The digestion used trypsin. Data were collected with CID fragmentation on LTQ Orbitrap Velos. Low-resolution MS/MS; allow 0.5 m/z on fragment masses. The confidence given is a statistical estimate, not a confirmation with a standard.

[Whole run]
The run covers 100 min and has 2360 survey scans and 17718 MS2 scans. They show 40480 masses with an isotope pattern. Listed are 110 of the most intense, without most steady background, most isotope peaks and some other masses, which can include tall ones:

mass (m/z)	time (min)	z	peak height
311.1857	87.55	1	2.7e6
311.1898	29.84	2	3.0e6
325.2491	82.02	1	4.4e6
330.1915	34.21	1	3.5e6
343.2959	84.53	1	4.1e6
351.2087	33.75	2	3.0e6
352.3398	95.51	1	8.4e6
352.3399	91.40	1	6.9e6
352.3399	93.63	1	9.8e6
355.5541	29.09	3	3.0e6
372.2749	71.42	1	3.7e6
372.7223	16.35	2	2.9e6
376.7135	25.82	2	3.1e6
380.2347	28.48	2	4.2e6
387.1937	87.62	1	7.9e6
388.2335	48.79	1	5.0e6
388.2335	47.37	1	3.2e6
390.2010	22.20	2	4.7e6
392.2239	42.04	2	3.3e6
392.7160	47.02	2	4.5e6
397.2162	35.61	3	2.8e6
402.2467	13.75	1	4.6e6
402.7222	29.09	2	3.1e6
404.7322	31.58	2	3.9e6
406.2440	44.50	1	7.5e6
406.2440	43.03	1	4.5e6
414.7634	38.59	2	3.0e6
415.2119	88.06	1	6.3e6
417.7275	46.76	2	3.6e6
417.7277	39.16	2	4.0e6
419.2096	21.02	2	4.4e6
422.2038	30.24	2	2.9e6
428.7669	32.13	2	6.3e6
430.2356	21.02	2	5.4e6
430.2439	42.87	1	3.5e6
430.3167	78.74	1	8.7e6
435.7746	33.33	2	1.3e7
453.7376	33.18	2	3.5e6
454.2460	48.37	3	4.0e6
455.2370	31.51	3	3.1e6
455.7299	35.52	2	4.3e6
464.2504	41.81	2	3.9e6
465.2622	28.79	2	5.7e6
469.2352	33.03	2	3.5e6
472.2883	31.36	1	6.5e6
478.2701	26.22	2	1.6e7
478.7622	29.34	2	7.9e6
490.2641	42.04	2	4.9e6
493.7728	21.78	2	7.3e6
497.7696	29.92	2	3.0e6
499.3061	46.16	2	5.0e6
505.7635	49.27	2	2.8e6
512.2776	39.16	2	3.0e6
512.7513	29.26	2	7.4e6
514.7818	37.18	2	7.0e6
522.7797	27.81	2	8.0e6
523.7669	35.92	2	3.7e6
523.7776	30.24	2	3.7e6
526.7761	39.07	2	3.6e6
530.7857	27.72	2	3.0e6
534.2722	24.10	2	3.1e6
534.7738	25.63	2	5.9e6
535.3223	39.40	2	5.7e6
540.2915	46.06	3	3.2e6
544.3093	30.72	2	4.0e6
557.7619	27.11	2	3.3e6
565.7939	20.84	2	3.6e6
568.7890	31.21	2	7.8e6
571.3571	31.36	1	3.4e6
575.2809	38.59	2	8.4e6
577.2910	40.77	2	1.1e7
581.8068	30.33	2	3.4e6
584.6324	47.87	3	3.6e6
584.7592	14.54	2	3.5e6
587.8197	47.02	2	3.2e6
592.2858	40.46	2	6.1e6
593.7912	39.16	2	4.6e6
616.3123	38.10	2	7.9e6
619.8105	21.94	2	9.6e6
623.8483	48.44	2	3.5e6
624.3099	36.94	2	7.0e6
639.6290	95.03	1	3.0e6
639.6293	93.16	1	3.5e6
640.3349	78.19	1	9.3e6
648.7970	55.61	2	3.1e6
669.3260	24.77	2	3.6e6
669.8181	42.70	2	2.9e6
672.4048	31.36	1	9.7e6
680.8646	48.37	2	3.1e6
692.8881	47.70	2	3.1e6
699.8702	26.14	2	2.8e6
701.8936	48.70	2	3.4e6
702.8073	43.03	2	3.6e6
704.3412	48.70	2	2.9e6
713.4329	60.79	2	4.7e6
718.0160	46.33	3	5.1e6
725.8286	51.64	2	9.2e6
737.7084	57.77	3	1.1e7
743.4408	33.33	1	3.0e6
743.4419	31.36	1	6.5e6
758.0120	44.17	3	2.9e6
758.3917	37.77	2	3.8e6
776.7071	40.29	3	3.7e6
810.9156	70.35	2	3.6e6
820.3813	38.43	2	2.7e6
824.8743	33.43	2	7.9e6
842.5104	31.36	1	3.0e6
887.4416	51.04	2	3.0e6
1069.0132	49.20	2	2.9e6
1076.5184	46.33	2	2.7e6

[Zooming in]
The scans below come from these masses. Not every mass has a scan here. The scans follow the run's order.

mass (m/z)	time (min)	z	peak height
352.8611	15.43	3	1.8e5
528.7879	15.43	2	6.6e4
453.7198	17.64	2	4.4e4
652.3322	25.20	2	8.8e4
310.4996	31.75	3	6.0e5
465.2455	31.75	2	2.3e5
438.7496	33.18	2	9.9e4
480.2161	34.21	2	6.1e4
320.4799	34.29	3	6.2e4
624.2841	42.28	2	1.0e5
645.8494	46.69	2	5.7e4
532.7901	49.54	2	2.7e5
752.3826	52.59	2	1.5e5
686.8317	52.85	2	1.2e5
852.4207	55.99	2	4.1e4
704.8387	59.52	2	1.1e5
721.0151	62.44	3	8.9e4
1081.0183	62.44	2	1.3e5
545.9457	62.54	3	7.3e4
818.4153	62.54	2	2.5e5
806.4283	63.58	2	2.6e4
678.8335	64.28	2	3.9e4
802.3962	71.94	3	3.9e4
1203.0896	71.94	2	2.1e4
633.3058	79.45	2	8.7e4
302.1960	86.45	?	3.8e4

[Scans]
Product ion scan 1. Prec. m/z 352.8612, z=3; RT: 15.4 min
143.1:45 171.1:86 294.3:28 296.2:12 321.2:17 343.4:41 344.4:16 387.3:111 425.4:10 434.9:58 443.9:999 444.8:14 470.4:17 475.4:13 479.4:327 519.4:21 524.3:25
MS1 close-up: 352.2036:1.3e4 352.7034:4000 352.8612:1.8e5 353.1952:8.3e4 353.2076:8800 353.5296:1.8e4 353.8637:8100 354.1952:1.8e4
Sequence: VALGETHTTK
Confidence: highly likely
Next best: -
Ions assigned:
294.3,y5++
387.3,y7++ +GE
443.9,y8++ +L
479.4,y9++ +A
171.1,b2+ +VA
470.4,b5+ +LGE
434.9,y8-H2O++
143.1,a2+

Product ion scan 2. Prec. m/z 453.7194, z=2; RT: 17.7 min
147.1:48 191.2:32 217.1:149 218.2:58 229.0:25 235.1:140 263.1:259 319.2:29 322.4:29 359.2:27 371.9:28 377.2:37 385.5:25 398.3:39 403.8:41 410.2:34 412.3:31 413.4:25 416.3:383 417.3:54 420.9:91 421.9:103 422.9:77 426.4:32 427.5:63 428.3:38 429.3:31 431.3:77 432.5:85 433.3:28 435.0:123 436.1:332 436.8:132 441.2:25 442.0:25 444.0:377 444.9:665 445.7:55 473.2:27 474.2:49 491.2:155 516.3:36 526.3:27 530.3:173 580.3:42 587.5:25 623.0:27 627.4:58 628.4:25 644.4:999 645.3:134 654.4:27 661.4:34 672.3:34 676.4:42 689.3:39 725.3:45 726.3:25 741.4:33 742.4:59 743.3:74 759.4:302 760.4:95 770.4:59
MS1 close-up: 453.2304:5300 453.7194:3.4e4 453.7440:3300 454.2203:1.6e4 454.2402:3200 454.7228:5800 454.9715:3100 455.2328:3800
Sequence: FDNNPTAK
Confidence: almost certain
Next best: -
Ions assigned:
147.1,y1+ +K
218.2,y2+ +A
319.2,y3+ +T
416.3,y4+ +P
530.3,y5+ +N
644.4,y6+ +N
759.4,y7+ +D
263.1,b2+ +FD
377.2,b3+ +N
491.2,b4+ +N
689.3,b6+ +PT
760.4,b7+ +A
398.3,y4-H2O+
627.4,y6-NH3+
741.4,y7-H2O+
359.2,b3-H2O+
473.2,b4-H2O+
474.2,b4-NH3+
672.3,b6-NH3+
743.3,b7-NH3+
235.1,a2+
444.9,prec-H2O++
417.3,y4+ 13C
628.4,y6-NH3+ 13C
645.3,y6+ 13C

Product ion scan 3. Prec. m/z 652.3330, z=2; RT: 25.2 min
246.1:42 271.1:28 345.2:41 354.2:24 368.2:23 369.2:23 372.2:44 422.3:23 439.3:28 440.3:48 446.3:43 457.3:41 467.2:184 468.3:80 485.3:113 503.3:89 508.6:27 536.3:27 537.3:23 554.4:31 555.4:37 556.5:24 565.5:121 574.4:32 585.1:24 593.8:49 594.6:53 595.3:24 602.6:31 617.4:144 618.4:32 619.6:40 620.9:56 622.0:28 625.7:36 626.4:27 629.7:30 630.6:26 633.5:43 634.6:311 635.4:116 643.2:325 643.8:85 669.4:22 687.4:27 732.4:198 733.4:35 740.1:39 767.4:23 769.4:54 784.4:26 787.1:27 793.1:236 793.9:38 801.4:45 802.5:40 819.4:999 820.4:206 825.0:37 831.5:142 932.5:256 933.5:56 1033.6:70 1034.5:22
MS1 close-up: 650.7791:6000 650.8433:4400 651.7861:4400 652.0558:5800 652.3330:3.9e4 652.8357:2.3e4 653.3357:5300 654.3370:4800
Sequence: VGNTLSDNGTVAR
Confidence: almost certain
Next best: -
Ions assigned:
246.1,y2+ +AR
345.2,y3+ +V
446.3,y4+ +T
503.3,y5+ +G
617.4,y6+ +N
732.4,y7+ +D
819.4,y8+ +S
932.5,y9+ +L
1033.6,y10+ +T
271.1,b3+ +VGN
372.2,b4+ +T
485.3,b5+ +L
687.4,b7+ +SD
565.5,y11-H2O++
354.2,b4-H2O+
554.4,b6-H2O+
669.4,b7-H2O+
784.4,b8-NH3+
457.3,a5+
467.2,b5-H2O+ or y9++
643.2,prec-H2O++
618.4,y6+ 13C
733.4,y7+ 13C
820.4,y8+ 13C
933.5,y9+ 13C
1034.5,y10+ 13C

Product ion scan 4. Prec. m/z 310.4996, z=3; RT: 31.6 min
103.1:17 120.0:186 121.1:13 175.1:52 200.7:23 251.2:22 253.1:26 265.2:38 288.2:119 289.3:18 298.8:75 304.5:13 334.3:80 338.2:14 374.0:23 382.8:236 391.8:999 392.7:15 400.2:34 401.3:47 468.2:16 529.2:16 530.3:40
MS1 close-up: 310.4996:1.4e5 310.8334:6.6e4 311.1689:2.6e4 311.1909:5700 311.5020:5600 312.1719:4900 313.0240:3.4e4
Sequence: HFDEILR
Confidence: almost certain
Next best: -
Ions assigned:
175.1,y1+ +R
288.2,y2+ +L
401.3,y3+ +I
530.3,y4+ +E
400.2,b3+ +HFD
200.7,b3++
529.2,b4+ +E
265.2,b4++
120.0,imm F

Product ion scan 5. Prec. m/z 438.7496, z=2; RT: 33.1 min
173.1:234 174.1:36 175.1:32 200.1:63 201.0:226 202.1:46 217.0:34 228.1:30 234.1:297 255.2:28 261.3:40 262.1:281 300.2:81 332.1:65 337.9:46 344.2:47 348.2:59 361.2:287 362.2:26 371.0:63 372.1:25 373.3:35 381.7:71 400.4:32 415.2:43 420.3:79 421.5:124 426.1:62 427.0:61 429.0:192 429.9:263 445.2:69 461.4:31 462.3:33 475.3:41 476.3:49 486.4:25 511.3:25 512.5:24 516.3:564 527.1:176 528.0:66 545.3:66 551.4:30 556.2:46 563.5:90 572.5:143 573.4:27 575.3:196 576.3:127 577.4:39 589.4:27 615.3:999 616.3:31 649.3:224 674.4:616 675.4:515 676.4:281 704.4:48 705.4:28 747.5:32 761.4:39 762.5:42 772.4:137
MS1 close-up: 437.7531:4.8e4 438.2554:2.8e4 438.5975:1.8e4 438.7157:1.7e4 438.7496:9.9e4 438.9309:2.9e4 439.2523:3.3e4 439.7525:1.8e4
Sequence: NFVALANK
Confidence: highly likely
Next best: -
Ions assigned:
261.3,y2+ +NK
332.1,y3+ +A
445.2,y4+ +L
516.3,y5+ +A
615.3,y6+ +V
762.5,y7+ +F
262.1,b2+ +NF
361.2,b3+ +V
545.3,b5+ +AL
616.3,b6+ +A
415.2,b4-NH3+
234.1,a2+
429.9,prec-H2O++
362.2,b3+ 13C

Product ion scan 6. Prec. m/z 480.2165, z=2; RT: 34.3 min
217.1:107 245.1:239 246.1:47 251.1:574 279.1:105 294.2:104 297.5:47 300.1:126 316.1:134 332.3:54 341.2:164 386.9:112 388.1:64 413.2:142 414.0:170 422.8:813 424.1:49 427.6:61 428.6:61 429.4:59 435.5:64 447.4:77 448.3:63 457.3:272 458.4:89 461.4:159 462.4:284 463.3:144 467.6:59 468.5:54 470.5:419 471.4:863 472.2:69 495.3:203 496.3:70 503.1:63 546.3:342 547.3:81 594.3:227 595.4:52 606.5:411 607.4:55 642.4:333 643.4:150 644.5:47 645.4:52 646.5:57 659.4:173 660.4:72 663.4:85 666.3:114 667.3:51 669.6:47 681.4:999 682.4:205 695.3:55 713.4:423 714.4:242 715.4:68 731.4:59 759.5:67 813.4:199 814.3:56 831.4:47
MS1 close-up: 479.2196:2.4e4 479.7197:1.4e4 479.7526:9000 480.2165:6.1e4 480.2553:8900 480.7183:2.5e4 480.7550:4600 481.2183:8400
Sequence: DYSHYFK
Confidence: almost certain
Next best: -
Ions assigned:
294.2,y2+ +FK
457.3,y3+ +Y
594.3,y4+ +H
681.4,y5+ +S
341.2,y5++
422.8,y6++ +Y
279.1,b2+ +DY
503.1,b4+ +SH
666.3,b5+ +Y
813.4,b6+ +F
663.4,y5-H2O+
251.1,a2+
471.4,prec-H2O++
458.4,y3+ 13C
595.4,y4+ 13C
667.3,b5+ 13C
682.4,y5+ 13C
814.3,b6+ 13C

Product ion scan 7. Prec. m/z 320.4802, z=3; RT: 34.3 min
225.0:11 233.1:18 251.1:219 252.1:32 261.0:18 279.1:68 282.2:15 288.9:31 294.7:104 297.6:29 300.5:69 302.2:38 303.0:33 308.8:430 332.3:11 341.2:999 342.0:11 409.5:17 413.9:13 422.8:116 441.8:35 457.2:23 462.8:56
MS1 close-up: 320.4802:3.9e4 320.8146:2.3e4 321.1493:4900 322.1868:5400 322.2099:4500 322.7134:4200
Same neutral mass as scan 6, in a different charge state and at about the same time. Recurring here: scan 6's b2+, y3+, y5++ and y6++.
Sequence: DYSHYFK
Confidence: almost certain
Next best: -
Ions assigned:
457.2,y3+ +YFK
297.6,y4++ +H
341.2,y5++ +S
422.8,y6++ +Y
279.1,b2+ +DY
251.1,a2+

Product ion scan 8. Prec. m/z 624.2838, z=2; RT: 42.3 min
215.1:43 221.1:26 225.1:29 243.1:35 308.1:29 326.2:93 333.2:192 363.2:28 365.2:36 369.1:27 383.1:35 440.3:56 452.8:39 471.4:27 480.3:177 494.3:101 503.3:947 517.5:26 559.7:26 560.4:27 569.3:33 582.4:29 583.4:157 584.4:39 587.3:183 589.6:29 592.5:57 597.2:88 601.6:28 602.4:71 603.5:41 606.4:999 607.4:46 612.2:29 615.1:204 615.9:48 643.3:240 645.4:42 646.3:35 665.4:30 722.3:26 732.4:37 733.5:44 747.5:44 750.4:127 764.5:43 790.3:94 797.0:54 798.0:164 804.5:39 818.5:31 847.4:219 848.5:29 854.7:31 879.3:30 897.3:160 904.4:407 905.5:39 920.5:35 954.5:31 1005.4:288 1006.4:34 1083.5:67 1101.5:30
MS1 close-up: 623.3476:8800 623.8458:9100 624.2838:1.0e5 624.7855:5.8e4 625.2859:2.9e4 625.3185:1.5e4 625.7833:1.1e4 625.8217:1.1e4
Sequence: ELTGGM[Oxidation]YFGEK
Confidence: almost certain
Next best: -
Ions assigned:
333.2,y3+ +GEK
480.3,y4+ +F
643.3,y5+ +Y
790.3,y6+ +M[Oxidation]
847.4,y7+ +G
904.4,y8+ +G
452.8,y8++
1005.4,y9+ +T
503.3,y9++
243.1,b2+ +EL
494.3,y9-H2O++
225.1,b2-H2O+
326.2,b3-H2O+
383.1,b4-H2O+
440.3,b5-H2O+
587.3,b6-H2O+
750.4,b7-H2O+
897.3,b8-H2O+
954.5,b9-H2O+
1083.5,b10-H2O+
215.1,a2+
615.1,prec-H2O++
848.5,y7+ 13C
905.5,y8+ 13C
1006.4,y9+ 13C

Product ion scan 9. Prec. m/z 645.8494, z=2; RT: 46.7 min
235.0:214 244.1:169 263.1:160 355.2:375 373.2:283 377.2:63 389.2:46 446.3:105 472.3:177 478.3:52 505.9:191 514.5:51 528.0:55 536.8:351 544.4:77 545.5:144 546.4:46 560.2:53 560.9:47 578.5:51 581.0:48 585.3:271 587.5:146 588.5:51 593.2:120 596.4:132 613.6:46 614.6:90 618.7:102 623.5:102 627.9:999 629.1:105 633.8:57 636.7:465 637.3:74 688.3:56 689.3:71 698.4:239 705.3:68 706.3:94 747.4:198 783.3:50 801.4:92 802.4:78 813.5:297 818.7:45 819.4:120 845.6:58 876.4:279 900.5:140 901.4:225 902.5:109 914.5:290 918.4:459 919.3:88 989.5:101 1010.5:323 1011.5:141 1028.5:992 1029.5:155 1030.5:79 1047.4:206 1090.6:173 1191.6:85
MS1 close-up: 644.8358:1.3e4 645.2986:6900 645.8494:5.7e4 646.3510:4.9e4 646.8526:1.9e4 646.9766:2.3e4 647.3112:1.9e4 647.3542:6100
Sequence: VYNTDILVEPK
Confidence: almost certain
Next best: -
Ions assigned:
244.1,y2+ +PK
373.2,y3+ +E
472.3,y4+ +V
585.3,y5+ +L
698.4,y6+ +I
813.5,y7+ +D
914.5,y8+ +T
1028.5,y9+ +N
1191.6,y10+ +Y
596.4,y10++
263.1,b2+ +VY
377.2,b3+ +N
478.3,b4+ +T
593.2,b5+ +D
706.3,b6+ +I
819.4,b7+ +L
918.4,b8+ +V
1047.4,b9+ +E
355.2,y3-H2O+
505.9,y9-H2O++
587.5,y10-H2O++
688.3,b6-H2O+
689.3,b6-NH3+
801.4,b7-H2O+
900.5,b8-H2O+
901.4,b8-NH3+
235.0,a2+
636.7,prec-H2O++
902.5,b8-NH3+ 13C
919.3,b8+ 13C

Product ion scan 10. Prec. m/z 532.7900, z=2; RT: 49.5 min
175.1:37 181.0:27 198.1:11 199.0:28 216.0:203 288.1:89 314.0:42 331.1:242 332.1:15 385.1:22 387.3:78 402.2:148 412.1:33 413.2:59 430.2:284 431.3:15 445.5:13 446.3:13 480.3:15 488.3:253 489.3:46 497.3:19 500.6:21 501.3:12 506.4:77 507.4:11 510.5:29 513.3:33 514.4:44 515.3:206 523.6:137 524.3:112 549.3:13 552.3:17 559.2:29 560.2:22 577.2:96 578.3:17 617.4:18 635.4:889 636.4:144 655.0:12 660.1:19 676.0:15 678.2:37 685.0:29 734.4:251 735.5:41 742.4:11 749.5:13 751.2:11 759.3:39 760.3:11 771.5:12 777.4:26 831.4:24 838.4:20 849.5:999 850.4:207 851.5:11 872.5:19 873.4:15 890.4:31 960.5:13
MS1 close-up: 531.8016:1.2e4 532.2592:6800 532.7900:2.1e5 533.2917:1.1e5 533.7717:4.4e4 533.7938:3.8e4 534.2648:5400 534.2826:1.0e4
Sequence: SQDVFTVIR
Confidence: almost certain
Next best: -
Ions assigned:
175.1,y1+ +R
288.1,y2+ +I
387.3,y3+ +V
488.3,y4+ +T
635.4,y5+ +F
734.4,y6+ +V
849.5,y7+ +D
216.0,b2+ +SQ
331.1,b3+ +D
430.2,b4+ +V
577.2,b5+ +F
678.2,b6+ +T
777.4,b7+ +V
890.4,b8+ +I
831.4,y7-H2O+
199.0,b2-NH3+
314.0,b3-NH3+
412.1,b4-H2O+
413.2,b4-NH3+
559.2,b5-H2O+
759.3,b7-H2O+
402.2,a4+
523.6,prec-H2O++
431.3,b4+ 13C
578.3,b5+ 13C
636.4,y5+ 13C
735.5,y6+ 13C
850.4,y7+ 13C

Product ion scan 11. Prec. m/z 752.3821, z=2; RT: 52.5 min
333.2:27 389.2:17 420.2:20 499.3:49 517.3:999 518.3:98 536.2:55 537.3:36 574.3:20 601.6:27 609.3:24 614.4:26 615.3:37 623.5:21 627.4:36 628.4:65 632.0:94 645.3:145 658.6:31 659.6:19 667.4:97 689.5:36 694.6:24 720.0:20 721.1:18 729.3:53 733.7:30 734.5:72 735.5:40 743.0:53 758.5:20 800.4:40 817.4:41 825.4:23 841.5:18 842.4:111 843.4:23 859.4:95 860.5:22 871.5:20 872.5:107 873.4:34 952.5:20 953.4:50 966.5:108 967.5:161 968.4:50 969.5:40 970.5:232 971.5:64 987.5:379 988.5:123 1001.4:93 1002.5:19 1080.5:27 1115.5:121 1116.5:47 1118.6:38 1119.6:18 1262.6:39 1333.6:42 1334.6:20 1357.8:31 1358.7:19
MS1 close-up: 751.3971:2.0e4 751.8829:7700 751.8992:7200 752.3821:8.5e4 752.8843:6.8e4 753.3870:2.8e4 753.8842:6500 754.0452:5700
Sequence: AVAFNENLQPSWK
Confidence: almost certain
Next best: -
Ions assigned:
333.2,y2+ +WK
420.2,y3+ +S
517.3,y4+ +P
645.3,y5+ +Q
758.5,y6+ +L
872.5,y7+ +N
1001.4,y8+ +E
1115.5,y9+ +N
1262.6,y10+ +F
632.0,y10++
1333.6,y11+ +A
667.4,y11++
389.2,b4+
859.4,b8+
987.5,b9+ +Q
1357.8,b12+ +PSW
499.3,y4-H2O+
627.4,y5-H2O+
628.4,y5-NH3+
614.4,b6-H2O+
615.3,b6-NH3+
729.3,b7-NH3+
841.5,b8-H2O+
842.4,b8-NH3+
970.5,b9-NH3+
518.3,y4+ 13C
843.4,b8-NH3+ 13C
860.5,b8+ 13C
873.4,y7+ 13C
971.5,b9-NH3+ 13C
988.5,b9+ 13C
1002.5,y8+ 13C
1116.5,y9+ 13C
1334.6,y11+ 13C
1358.7,b12+ 13C

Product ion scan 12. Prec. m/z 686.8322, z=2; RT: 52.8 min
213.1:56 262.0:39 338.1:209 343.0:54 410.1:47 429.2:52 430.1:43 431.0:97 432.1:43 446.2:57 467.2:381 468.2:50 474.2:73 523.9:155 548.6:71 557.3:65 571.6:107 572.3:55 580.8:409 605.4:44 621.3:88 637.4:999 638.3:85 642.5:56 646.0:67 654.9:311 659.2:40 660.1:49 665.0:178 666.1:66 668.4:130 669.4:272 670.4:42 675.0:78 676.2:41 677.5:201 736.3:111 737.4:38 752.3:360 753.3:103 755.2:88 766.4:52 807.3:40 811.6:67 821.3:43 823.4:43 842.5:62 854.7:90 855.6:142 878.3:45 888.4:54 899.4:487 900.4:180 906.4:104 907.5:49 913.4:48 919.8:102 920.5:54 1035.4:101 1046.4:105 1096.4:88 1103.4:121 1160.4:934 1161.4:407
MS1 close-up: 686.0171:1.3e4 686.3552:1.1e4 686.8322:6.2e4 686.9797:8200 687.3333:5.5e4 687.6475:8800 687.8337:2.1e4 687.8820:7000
Sequence: VLGGM[Oxidation]FDGIEYR
Confidence: almost certain
Next best: -
Ions assigned:
338.1,y2+ +YR
467.2,y3+ +E
752.3,y6+ +DGI
899.4,y7+ +F
1046.4,y8+ +M[Oxidation]
523.9,y8++
1103.4,y9+ +G
1160.4,y10+ +G
580.8,y10++
213.1,b2+ +VL
474.2,b5+ +GGM[Oxidation]
621.3,b6+ +F
736.3,b7+ +D
906.4,b9+ +GI
1035.4,b10+ +E
888.4,b9-H2O+
446.2,a5+
637.4,y5+ or y11++
468.2,y3+ 13C
737.4,b7+ 13C
753.3,y6+ 13C
900.4,y7+ 13C
907.5,b9+ 13C
1161.4,y10+ 13C

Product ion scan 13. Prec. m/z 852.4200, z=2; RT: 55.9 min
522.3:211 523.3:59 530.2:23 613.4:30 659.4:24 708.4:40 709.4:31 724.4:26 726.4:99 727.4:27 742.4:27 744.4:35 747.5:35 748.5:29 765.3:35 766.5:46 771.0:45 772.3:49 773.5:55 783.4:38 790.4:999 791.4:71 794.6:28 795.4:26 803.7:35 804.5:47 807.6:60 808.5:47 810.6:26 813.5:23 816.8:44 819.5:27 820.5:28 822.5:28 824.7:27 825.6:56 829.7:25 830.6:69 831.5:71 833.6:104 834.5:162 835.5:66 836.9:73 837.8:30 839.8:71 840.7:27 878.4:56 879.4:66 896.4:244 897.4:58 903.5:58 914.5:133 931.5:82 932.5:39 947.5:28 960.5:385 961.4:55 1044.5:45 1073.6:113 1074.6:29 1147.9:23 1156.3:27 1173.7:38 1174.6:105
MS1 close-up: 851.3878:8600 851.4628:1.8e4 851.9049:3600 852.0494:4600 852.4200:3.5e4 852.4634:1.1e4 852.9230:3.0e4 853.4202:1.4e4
Sequence: ATN[Deamidated]GNATIGIPFQNER
Confidence: about even
Next best: ATNGN[Deamidated]ATIGIPFQNER (less likely)
Localization is not certain.
Ions assigned (first sequence):
790.4,y6+
903.5,y7+ +I
960.5,y8+ +G
1073.6,y9+ +I
1174.6,y10+ +T
530.2,b6+
744.4,b8+ +TI
914.5,b10+ +GI
613.4,b7-H2O+
726.4,b8-H2O+
783.4,b9-H2O+
896.4,b10-H2O+
791.4,y6+ 13C
961.4,y8+ 13C
1074.6,y9+ 13C

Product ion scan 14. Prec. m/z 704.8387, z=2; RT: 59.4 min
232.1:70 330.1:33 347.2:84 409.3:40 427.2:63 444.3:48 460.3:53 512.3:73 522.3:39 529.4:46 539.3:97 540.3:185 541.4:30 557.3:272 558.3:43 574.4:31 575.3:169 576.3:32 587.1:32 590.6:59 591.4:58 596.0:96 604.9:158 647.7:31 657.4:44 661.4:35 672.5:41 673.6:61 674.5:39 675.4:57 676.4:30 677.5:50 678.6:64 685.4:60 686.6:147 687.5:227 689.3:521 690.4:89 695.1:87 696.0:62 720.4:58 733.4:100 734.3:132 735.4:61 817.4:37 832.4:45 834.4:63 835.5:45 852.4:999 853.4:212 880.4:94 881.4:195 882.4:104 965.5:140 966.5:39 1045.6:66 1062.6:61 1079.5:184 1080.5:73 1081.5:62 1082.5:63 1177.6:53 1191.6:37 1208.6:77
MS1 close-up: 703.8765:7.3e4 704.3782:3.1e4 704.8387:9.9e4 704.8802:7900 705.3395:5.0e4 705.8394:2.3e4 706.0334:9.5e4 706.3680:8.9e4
Sequence: SLENLYNDLDGR
Confidence: almost certain
Next best: -
Ions assigned:
232.1,y2+ +GR
347.2,y3+ +D
460.3,y4+ +L
575.3,y5+ +D
689.3,y6+ +N
852.4,y7+ +Y
965.5,y8+ +L
1079.5,y9+ +N
1208.6,y10+ +E
604.9,y10++
661.4,y11++ +L
444.3,b4+
557.3,b5+ +L
720.4,b6+ +Y
1062.6,b9+ +NDL
1177.6,b10+ +D
1191.6,y10-NH3+
596.0,y10-H2O++
427.2,b4-NH3+
539.3,b5-H2O+
540.3,b5-NH3+
817.4,b7-NH3+
1045.6,b9-NH3+
541.4,b5-NH3+ 13C
576.3,y5+ 13C
690.4,y6+ 13C
853.4,y7+ 13C
966.5,y8+ 13C
1080.5,y9+ 13C

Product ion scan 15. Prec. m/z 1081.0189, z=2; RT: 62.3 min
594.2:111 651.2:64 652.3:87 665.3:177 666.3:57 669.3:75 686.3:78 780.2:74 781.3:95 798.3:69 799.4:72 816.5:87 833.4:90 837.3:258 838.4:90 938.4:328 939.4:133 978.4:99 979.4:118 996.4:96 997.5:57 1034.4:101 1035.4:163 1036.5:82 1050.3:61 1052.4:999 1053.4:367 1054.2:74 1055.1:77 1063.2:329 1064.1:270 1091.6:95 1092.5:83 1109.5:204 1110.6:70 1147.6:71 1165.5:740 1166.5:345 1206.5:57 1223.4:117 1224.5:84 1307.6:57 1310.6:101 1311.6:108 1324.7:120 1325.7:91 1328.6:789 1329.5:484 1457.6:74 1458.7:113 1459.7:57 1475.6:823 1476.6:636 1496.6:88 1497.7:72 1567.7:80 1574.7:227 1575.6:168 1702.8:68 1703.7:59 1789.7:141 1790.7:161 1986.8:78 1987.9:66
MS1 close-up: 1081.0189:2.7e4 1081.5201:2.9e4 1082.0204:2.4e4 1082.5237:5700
Sequence: TNGVSQVFYLNTGDASNFAR
Confidence: almost certain
Next best: -
Ions assigned:
594.2,y5+
665.3,y6+ +A
780.2,y7+ +D
837.3,y8+ +G
938.4,y9+ +T
1052.4,y10+ +N
1165.5,y11+ +L
1328.6,y12+ +Y
1475.6,y13+ +F
1574.7,y14+ +V
1702.8,y15+ +Q
1789.7,y16+ +S
686.3,b7+
833.4,b8+ +F
996.4,b9+ +Y
1109.5,b10+ +L
1223.4,b11+ +N
1324.7,b12+ +T
1496.6,b14+ +GD
1567.7,b15+ +A
1986.8,b19+
1034.4,y10-H2O+
1035.4,y10-NH3+
1147.6,y11-H2O+
1310.6,y12-H2O+
1311.6,y12-NH3+
1457.6,y13-H2O+
1458.7,y13-NH3+
669.3,b7-NH3+
816.5,b8-NH3+
978.4,b9-H2O+
979.4,b9-NH3+
1206.5,b11-NH3+
1307.6,b12-NH3+
666.3,y6+ 13C
838.4,y8+ 13C
939.4,y9+ 13C
997.5,b9+ 13C
1036.5,y10-NH3+ 13C
1053.4,y10+ 13C
1110.6,b10+ 13C
1166.5,y11+ 13C
1224.5,b11+ 13C
1325.7,b12+ 13C
1329.5,y12+ 13C
1459.7,y13-NH3+ 13C
1476.6,y13+ 13C
1497.7,b14+ 13C
1575.6,y14+ 13C
1703.7,y15+ 13C
1790.7,y16+ 13C
1987.9,b19+ 13C

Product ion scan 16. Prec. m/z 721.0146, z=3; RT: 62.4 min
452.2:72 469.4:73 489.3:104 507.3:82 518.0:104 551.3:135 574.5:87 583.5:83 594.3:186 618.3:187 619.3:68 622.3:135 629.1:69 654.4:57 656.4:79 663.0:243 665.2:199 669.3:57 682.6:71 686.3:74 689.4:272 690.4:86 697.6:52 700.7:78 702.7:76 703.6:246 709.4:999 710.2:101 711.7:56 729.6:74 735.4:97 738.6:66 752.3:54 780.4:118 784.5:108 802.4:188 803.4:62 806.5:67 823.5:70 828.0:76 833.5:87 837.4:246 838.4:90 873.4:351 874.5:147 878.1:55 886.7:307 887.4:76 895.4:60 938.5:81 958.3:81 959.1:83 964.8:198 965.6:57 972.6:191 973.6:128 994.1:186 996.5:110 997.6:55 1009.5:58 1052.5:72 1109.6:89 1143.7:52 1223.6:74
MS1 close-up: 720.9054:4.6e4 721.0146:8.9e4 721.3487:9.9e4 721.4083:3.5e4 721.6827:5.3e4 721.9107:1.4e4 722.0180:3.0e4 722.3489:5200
The same neutral mass as scan 15, in a different charge state and at about the same time. Shared peaks include scan 15's b9+, b10+, b11+, y5+, y7+, y8+, y9+ and y10+.
Sequence: TNGVSQVFYLNTGDASNFAR
Confidence: almost certain
Next best: -
Ions assigned:
507.3,y4+
594.3,y5+ +S
780.4,y7+ +DA
837.4,y8+ +G
938.5,y9+ +T
1052.5,y10+ +N
583.5,y11++ +L
738.6,y13++ +FY
895.4,y16++ +SQV
686.3,b7+
833.5,b8+ +F
996.5,b9+ +Y
1109.6,b10+ +L
1223.6,b11+ +N
663.0,b12++ +T
784.5,b15++ +GDA
828.0,b16++ +S
958.3,b18++ +NF
994.1,b19++ +A
489.3,y4-H2O+
574.5,y11-H2O++
886.7,y16-H2O++
669.3,b7-NH3+
665.2,y12++ or y6+
838.4,y8+ 13C
997.6,b9+ 13C

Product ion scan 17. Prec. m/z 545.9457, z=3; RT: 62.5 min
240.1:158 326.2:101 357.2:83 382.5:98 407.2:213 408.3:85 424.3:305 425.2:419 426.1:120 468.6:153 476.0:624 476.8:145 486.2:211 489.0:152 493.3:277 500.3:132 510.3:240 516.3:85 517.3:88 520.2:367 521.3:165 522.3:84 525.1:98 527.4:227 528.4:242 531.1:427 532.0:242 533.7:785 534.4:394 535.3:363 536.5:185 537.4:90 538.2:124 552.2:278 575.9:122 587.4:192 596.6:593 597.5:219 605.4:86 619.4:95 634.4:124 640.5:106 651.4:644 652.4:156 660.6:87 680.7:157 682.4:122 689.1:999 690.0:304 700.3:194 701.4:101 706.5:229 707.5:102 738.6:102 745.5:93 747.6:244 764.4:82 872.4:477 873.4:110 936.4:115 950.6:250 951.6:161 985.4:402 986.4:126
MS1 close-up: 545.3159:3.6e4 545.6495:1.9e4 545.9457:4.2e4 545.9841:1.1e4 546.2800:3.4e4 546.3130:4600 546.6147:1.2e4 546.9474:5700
Sequence: AADVETLGDLVQYNK
Confidence: almost certain
Next best: -
Ions assigned:
424.3,y3+ +YNK
552.2,y4+ +Q
651.4,y5+ +V
326.2,y5++
764.4,y6+ +L
936.4,y8+ +GD
575.9,y10++ +TL
640.5,y11++ +E
747.6,y13++ +DV
357.2,b4+
486.2,b5+ +E
700.3,b7+ +TL
872.4,b9+ +GD
985.4,b10+ +L
493.3,b10++
745.5,b14++
533.7,b11-H2O++
652.4,y5+ 13C
701.4,b7+ 13C
873.4,b9+ 13C
986.4,b10+ 13C

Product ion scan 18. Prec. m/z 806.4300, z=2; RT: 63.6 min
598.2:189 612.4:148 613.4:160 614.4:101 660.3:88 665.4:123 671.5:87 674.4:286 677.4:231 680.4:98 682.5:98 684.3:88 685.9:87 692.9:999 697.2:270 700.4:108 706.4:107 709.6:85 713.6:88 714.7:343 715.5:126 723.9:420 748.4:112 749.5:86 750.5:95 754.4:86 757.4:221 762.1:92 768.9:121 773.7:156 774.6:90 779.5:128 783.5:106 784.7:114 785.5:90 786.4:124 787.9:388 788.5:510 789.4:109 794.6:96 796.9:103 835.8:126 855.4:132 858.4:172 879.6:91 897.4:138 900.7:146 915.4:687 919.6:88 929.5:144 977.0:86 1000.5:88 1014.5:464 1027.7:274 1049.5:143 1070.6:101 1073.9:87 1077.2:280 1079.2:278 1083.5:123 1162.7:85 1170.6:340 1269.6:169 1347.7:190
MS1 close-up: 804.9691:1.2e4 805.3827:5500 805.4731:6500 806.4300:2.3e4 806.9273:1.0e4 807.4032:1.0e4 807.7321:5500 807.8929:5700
Sequence: DQVVGVVGTGHIGQVF
Confidence: almost certain
Next best: -
Ions assigned:
700.4,y6+
757.4,y7+ +G
858.4,y8+ +T
915.4,y9+ +G
1014.5,y10+ +V
1170.6,y12+ +GV
1269.6,y13+ +V
598.2,b6+
697.2,b7+ +V
754.4,b8+ +G
855.4,b9+ +T
1049.5,b11+ +GH
1162.7,b12+ +I
1347.7,b14+ +GQ
723.9,b15++ +V
897.4,y9-H2O+
680.4,b7-NH3+

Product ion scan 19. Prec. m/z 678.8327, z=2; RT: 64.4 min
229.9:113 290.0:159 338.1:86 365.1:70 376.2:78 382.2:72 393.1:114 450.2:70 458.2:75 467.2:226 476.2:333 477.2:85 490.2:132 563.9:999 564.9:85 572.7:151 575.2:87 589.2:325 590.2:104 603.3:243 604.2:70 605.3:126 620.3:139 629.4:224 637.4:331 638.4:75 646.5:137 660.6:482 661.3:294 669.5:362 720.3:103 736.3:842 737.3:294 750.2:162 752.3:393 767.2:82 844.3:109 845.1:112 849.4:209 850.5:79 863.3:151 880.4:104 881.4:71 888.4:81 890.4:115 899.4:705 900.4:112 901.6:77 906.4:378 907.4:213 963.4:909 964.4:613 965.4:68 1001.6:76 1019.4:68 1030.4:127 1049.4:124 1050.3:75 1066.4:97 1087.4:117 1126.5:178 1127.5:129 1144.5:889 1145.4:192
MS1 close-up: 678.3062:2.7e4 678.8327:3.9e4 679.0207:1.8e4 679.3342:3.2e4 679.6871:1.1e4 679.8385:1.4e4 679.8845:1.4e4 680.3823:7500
Against scan 12, the neutral mass is about 16.00 Da lighter. Recurring here: that scan's y2+, y3+, y6+ and y7+. Shifted by that mass: that scan's b5+ to 458.2, b6+ to 605.3, b7+ to 720.3, b9+ to 890.4, b10+ to 1019.4.
Sequence: VLGGMFDGIEYR
Confidence: almost certain
Next best: -
Ions assigned:
338.1,y2+ +YR
467.2,y3+ +E
637.4,y5+ +GI
752.3,y6+ +D
899.4,y7+ +F
1030.4,y8+ +M
1087.4,y9+ +G
1144.5,y10+ +G
572.7,y10++
629.4,y11++ +L
458.2,b5+
605.3,b6+ +F
720.3,b7+ +D
890.4,b9+ +GI
1019.4,b10+ +E
1126.5,y10-H2O+
1001.6,b10-H2O+
620.3,y5-NH3+ or y11-H2O++
669.5,prec-H2O++
638.4,y5+ 13C
900.4,y7+ 13C
1145.4,y10+ 13C

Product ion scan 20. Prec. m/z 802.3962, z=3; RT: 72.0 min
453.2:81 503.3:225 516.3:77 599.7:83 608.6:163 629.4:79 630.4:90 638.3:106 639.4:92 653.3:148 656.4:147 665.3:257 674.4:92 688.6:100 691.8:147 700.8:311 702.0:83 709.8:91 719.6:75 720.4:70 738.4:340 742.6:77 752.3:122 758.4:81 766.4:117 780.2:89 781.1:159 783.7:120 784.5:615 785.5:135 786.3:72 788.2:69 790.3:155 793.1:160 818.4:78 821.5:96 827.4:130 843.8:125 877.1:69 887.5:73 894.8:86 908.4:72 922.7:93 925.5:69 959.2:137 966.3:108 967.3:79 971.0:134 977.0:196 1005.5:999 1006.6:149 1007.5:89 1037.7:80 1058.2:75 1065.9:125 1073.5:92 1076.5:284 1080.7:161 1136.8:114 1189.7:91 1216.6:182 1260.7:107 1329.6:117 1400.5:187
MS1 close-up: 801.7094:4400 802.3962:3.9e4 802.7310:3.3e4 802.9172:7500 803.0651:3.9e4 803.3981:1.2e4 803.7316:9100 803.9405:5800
Sequence: EQWNDGSNTLAIAPGVVVTYDR
Confidence: highly likely
Next best: -
Ions assigned:
453.2,y3+ +YDR
653.3,y5+ +VT
752.3,y6+ +V
908.4,y8+ +GV
1005.5,y9+ +P
503.3,y9++
1076.5,y10+ +A
1189.7,y11+ +I
1260.7,y12+ +A
738.4,y14++ +TL
1216.6,b11+
1329.6,b12+ +I
665.3,b12++
1400.5,b13+ +A
700.8,b13++
827.4,b16++ +PGV
877.1,b17++ +V
977.0,b19++ +VT
656.4,b12-H2O++
691.8,b13-H2O++
818.4,b16-H2O++
1006.6,y9+ 13C

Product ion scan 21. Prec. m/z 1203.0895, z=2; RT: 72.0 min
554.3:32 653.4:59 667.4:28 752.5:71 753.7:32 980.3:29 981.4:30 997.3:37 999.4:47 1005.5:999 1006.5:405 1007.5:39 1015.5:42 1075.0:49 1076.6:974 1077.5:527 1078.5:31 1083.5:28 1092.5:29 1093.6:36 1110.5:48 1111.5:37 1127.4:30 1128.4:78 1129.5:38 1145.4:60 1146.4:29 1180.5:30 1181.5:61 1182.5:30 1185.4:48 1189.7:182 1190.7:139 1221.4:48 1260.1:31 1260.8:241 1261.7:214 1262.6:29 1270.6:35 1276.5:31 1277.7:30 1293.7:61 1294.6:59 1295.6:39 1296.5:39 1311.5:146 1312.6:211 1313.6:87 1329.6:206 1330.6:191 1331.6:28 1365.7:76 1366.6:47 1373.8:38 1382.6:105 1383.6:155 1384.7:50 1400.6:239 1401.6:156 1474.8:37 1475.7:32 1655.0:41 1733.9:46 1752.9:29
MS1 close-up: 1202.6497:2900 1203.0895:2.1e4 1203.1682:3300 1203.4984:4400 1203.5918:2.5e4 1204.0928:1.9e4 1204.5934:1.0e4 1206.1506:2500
The same neutral mass as scan 20, at another charge and at about the same time. Shared peaks include scan 20's b12+, b13+, y5+, y6+, y9+, y10+, y11+ and y12+.
Sequence: EQWNDGSNTLAIAPGVVVTYDR
Confidence: almost certain
Next best: -
Ions assigned:
554.3,y4+
653.4,y5+ +V
752.5,y6+ +V
1005.5,y9+ +PGV
1076.6,y10+ +A
1189.7,y11+ +I
1260.8,y12+ +A
1373.8,y13+ +L
1474.8,y14+ +T
1145.4,b10+
1329.6,b12+ +AI
1400.6,b13+ +A
1752.9,b17+
1015.5,b9-NH3+
1127.4,b10-H2O+
1128.4,b10-NH3+
1311.5,b12-H2O+
1312.6,b12-NH3+
1382.6,b13-H2O+
1383.6,b13-NH3+
1006.5,y9+ 13C
1077.5,y10+ 13C
1129.5,b10-NH3+ 13C
1146.4,b10+ 13C
1190.7,y11+ 13C
1261.7,y12+ 13C
1313.6,b12-NH3+ 13C
1330.6,b12+ 13C
1384.7,b13-NH3+ 13C
1401.6,b13+ 13C
1475.7,y14+ 13C

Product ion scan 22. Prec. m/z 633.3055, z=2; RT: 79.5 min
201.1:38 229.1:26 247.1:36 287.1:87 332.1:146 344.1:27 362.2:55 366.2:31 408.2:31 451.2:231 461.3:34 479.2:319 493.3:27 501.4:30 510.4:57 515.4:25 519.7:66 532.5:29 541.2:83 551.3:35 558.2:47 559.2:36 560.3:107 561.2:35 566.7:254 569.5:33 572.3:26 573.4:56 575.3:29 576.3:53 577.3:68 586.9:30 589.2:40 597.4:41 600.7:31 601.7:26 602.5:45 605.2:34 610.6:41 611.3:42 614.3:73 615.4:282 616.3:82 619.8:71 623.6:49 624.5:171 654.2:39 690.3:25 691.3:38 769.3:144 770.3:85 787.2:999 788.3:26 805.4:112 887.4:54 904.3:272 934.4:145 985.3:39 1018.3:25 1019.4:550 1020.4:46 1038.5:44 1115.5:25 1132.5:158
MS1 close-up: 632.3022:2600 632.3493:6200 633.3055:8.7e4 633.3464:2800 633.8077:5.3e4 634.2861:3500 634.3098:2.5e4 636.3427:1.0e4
Sequence: LAFFPDNVDLD
Confidence: almost certain
Next best: -
Ions assigned:
247.1,y2+ +LD
362.2,y3+ +D
690.3,y6+ +DNV
787.2,y7+ +P
934.4,y8+ +F
332.1,b3+ +LAF
479.2,b4+ +F
576.3,b5+ +P
691.3,b6+ +D
805.4,b7+ +N
904.3,b8+ +V
1019.4,b9+ +D
1132.5,b10+ +L
344.1,y3-H2O+
769.3,y7-H2O+
887.4,b8-NH3+
1115.5,b10-NH3+
451.2,a4+
624.5,prec-H2O++
770.3,y7-H2O+ 13C
1020.4,b9+ 13C

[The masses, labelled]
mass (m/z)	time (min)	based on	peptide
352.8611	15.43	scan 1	VALGETHTTK
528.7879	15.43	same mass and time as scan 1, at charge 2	VALGETHTTK
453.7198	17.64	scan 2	FDNNPTAK
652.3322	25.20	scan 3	VGNTLSDNGTVAR
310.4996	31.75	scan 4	HFDEILR
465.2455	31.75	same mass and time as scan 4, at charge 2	HFDEILR
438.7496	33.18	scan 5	NFVALANK
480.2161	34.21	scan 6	DYSHYFK
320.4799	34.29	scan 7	DYSHYFK
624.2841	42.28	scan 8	ELTGGM[Oxidation]YFGEK
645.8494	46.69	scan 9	VYNTDILVEPK
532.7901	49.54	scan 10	SQDVFTVIR
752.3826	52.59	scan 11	AVAFNENLQPSWK
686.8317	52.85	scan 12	VLGGM[Oxidation]FDGIEYR
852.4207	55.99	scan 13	ATN[Deamidated]GNATIGIPFQNER (site uncertain)
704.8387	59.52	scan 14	SLENLYNDLDGR
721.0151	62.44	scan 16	TNGVSQVFYLNTGDASNFAR
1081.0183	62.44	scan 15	TNGVSQVFYLNTGDASNFAR
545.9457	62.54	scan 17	AADVETLGDLVQYNK
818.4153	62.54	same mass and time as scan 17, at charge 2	AADVETLGDLVQYNK
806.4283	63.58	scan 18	DQVVGVVGTGHIGQVF
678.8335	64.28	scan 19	VLGGMFDGIEYR
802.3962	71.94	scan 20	EQWNDGSNTLAIAPGVVVTYDR
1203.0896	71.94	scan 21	EQWNDGSNTLAIAPGVVVTYDR
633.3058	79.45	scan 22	LAFFPDNVDLD
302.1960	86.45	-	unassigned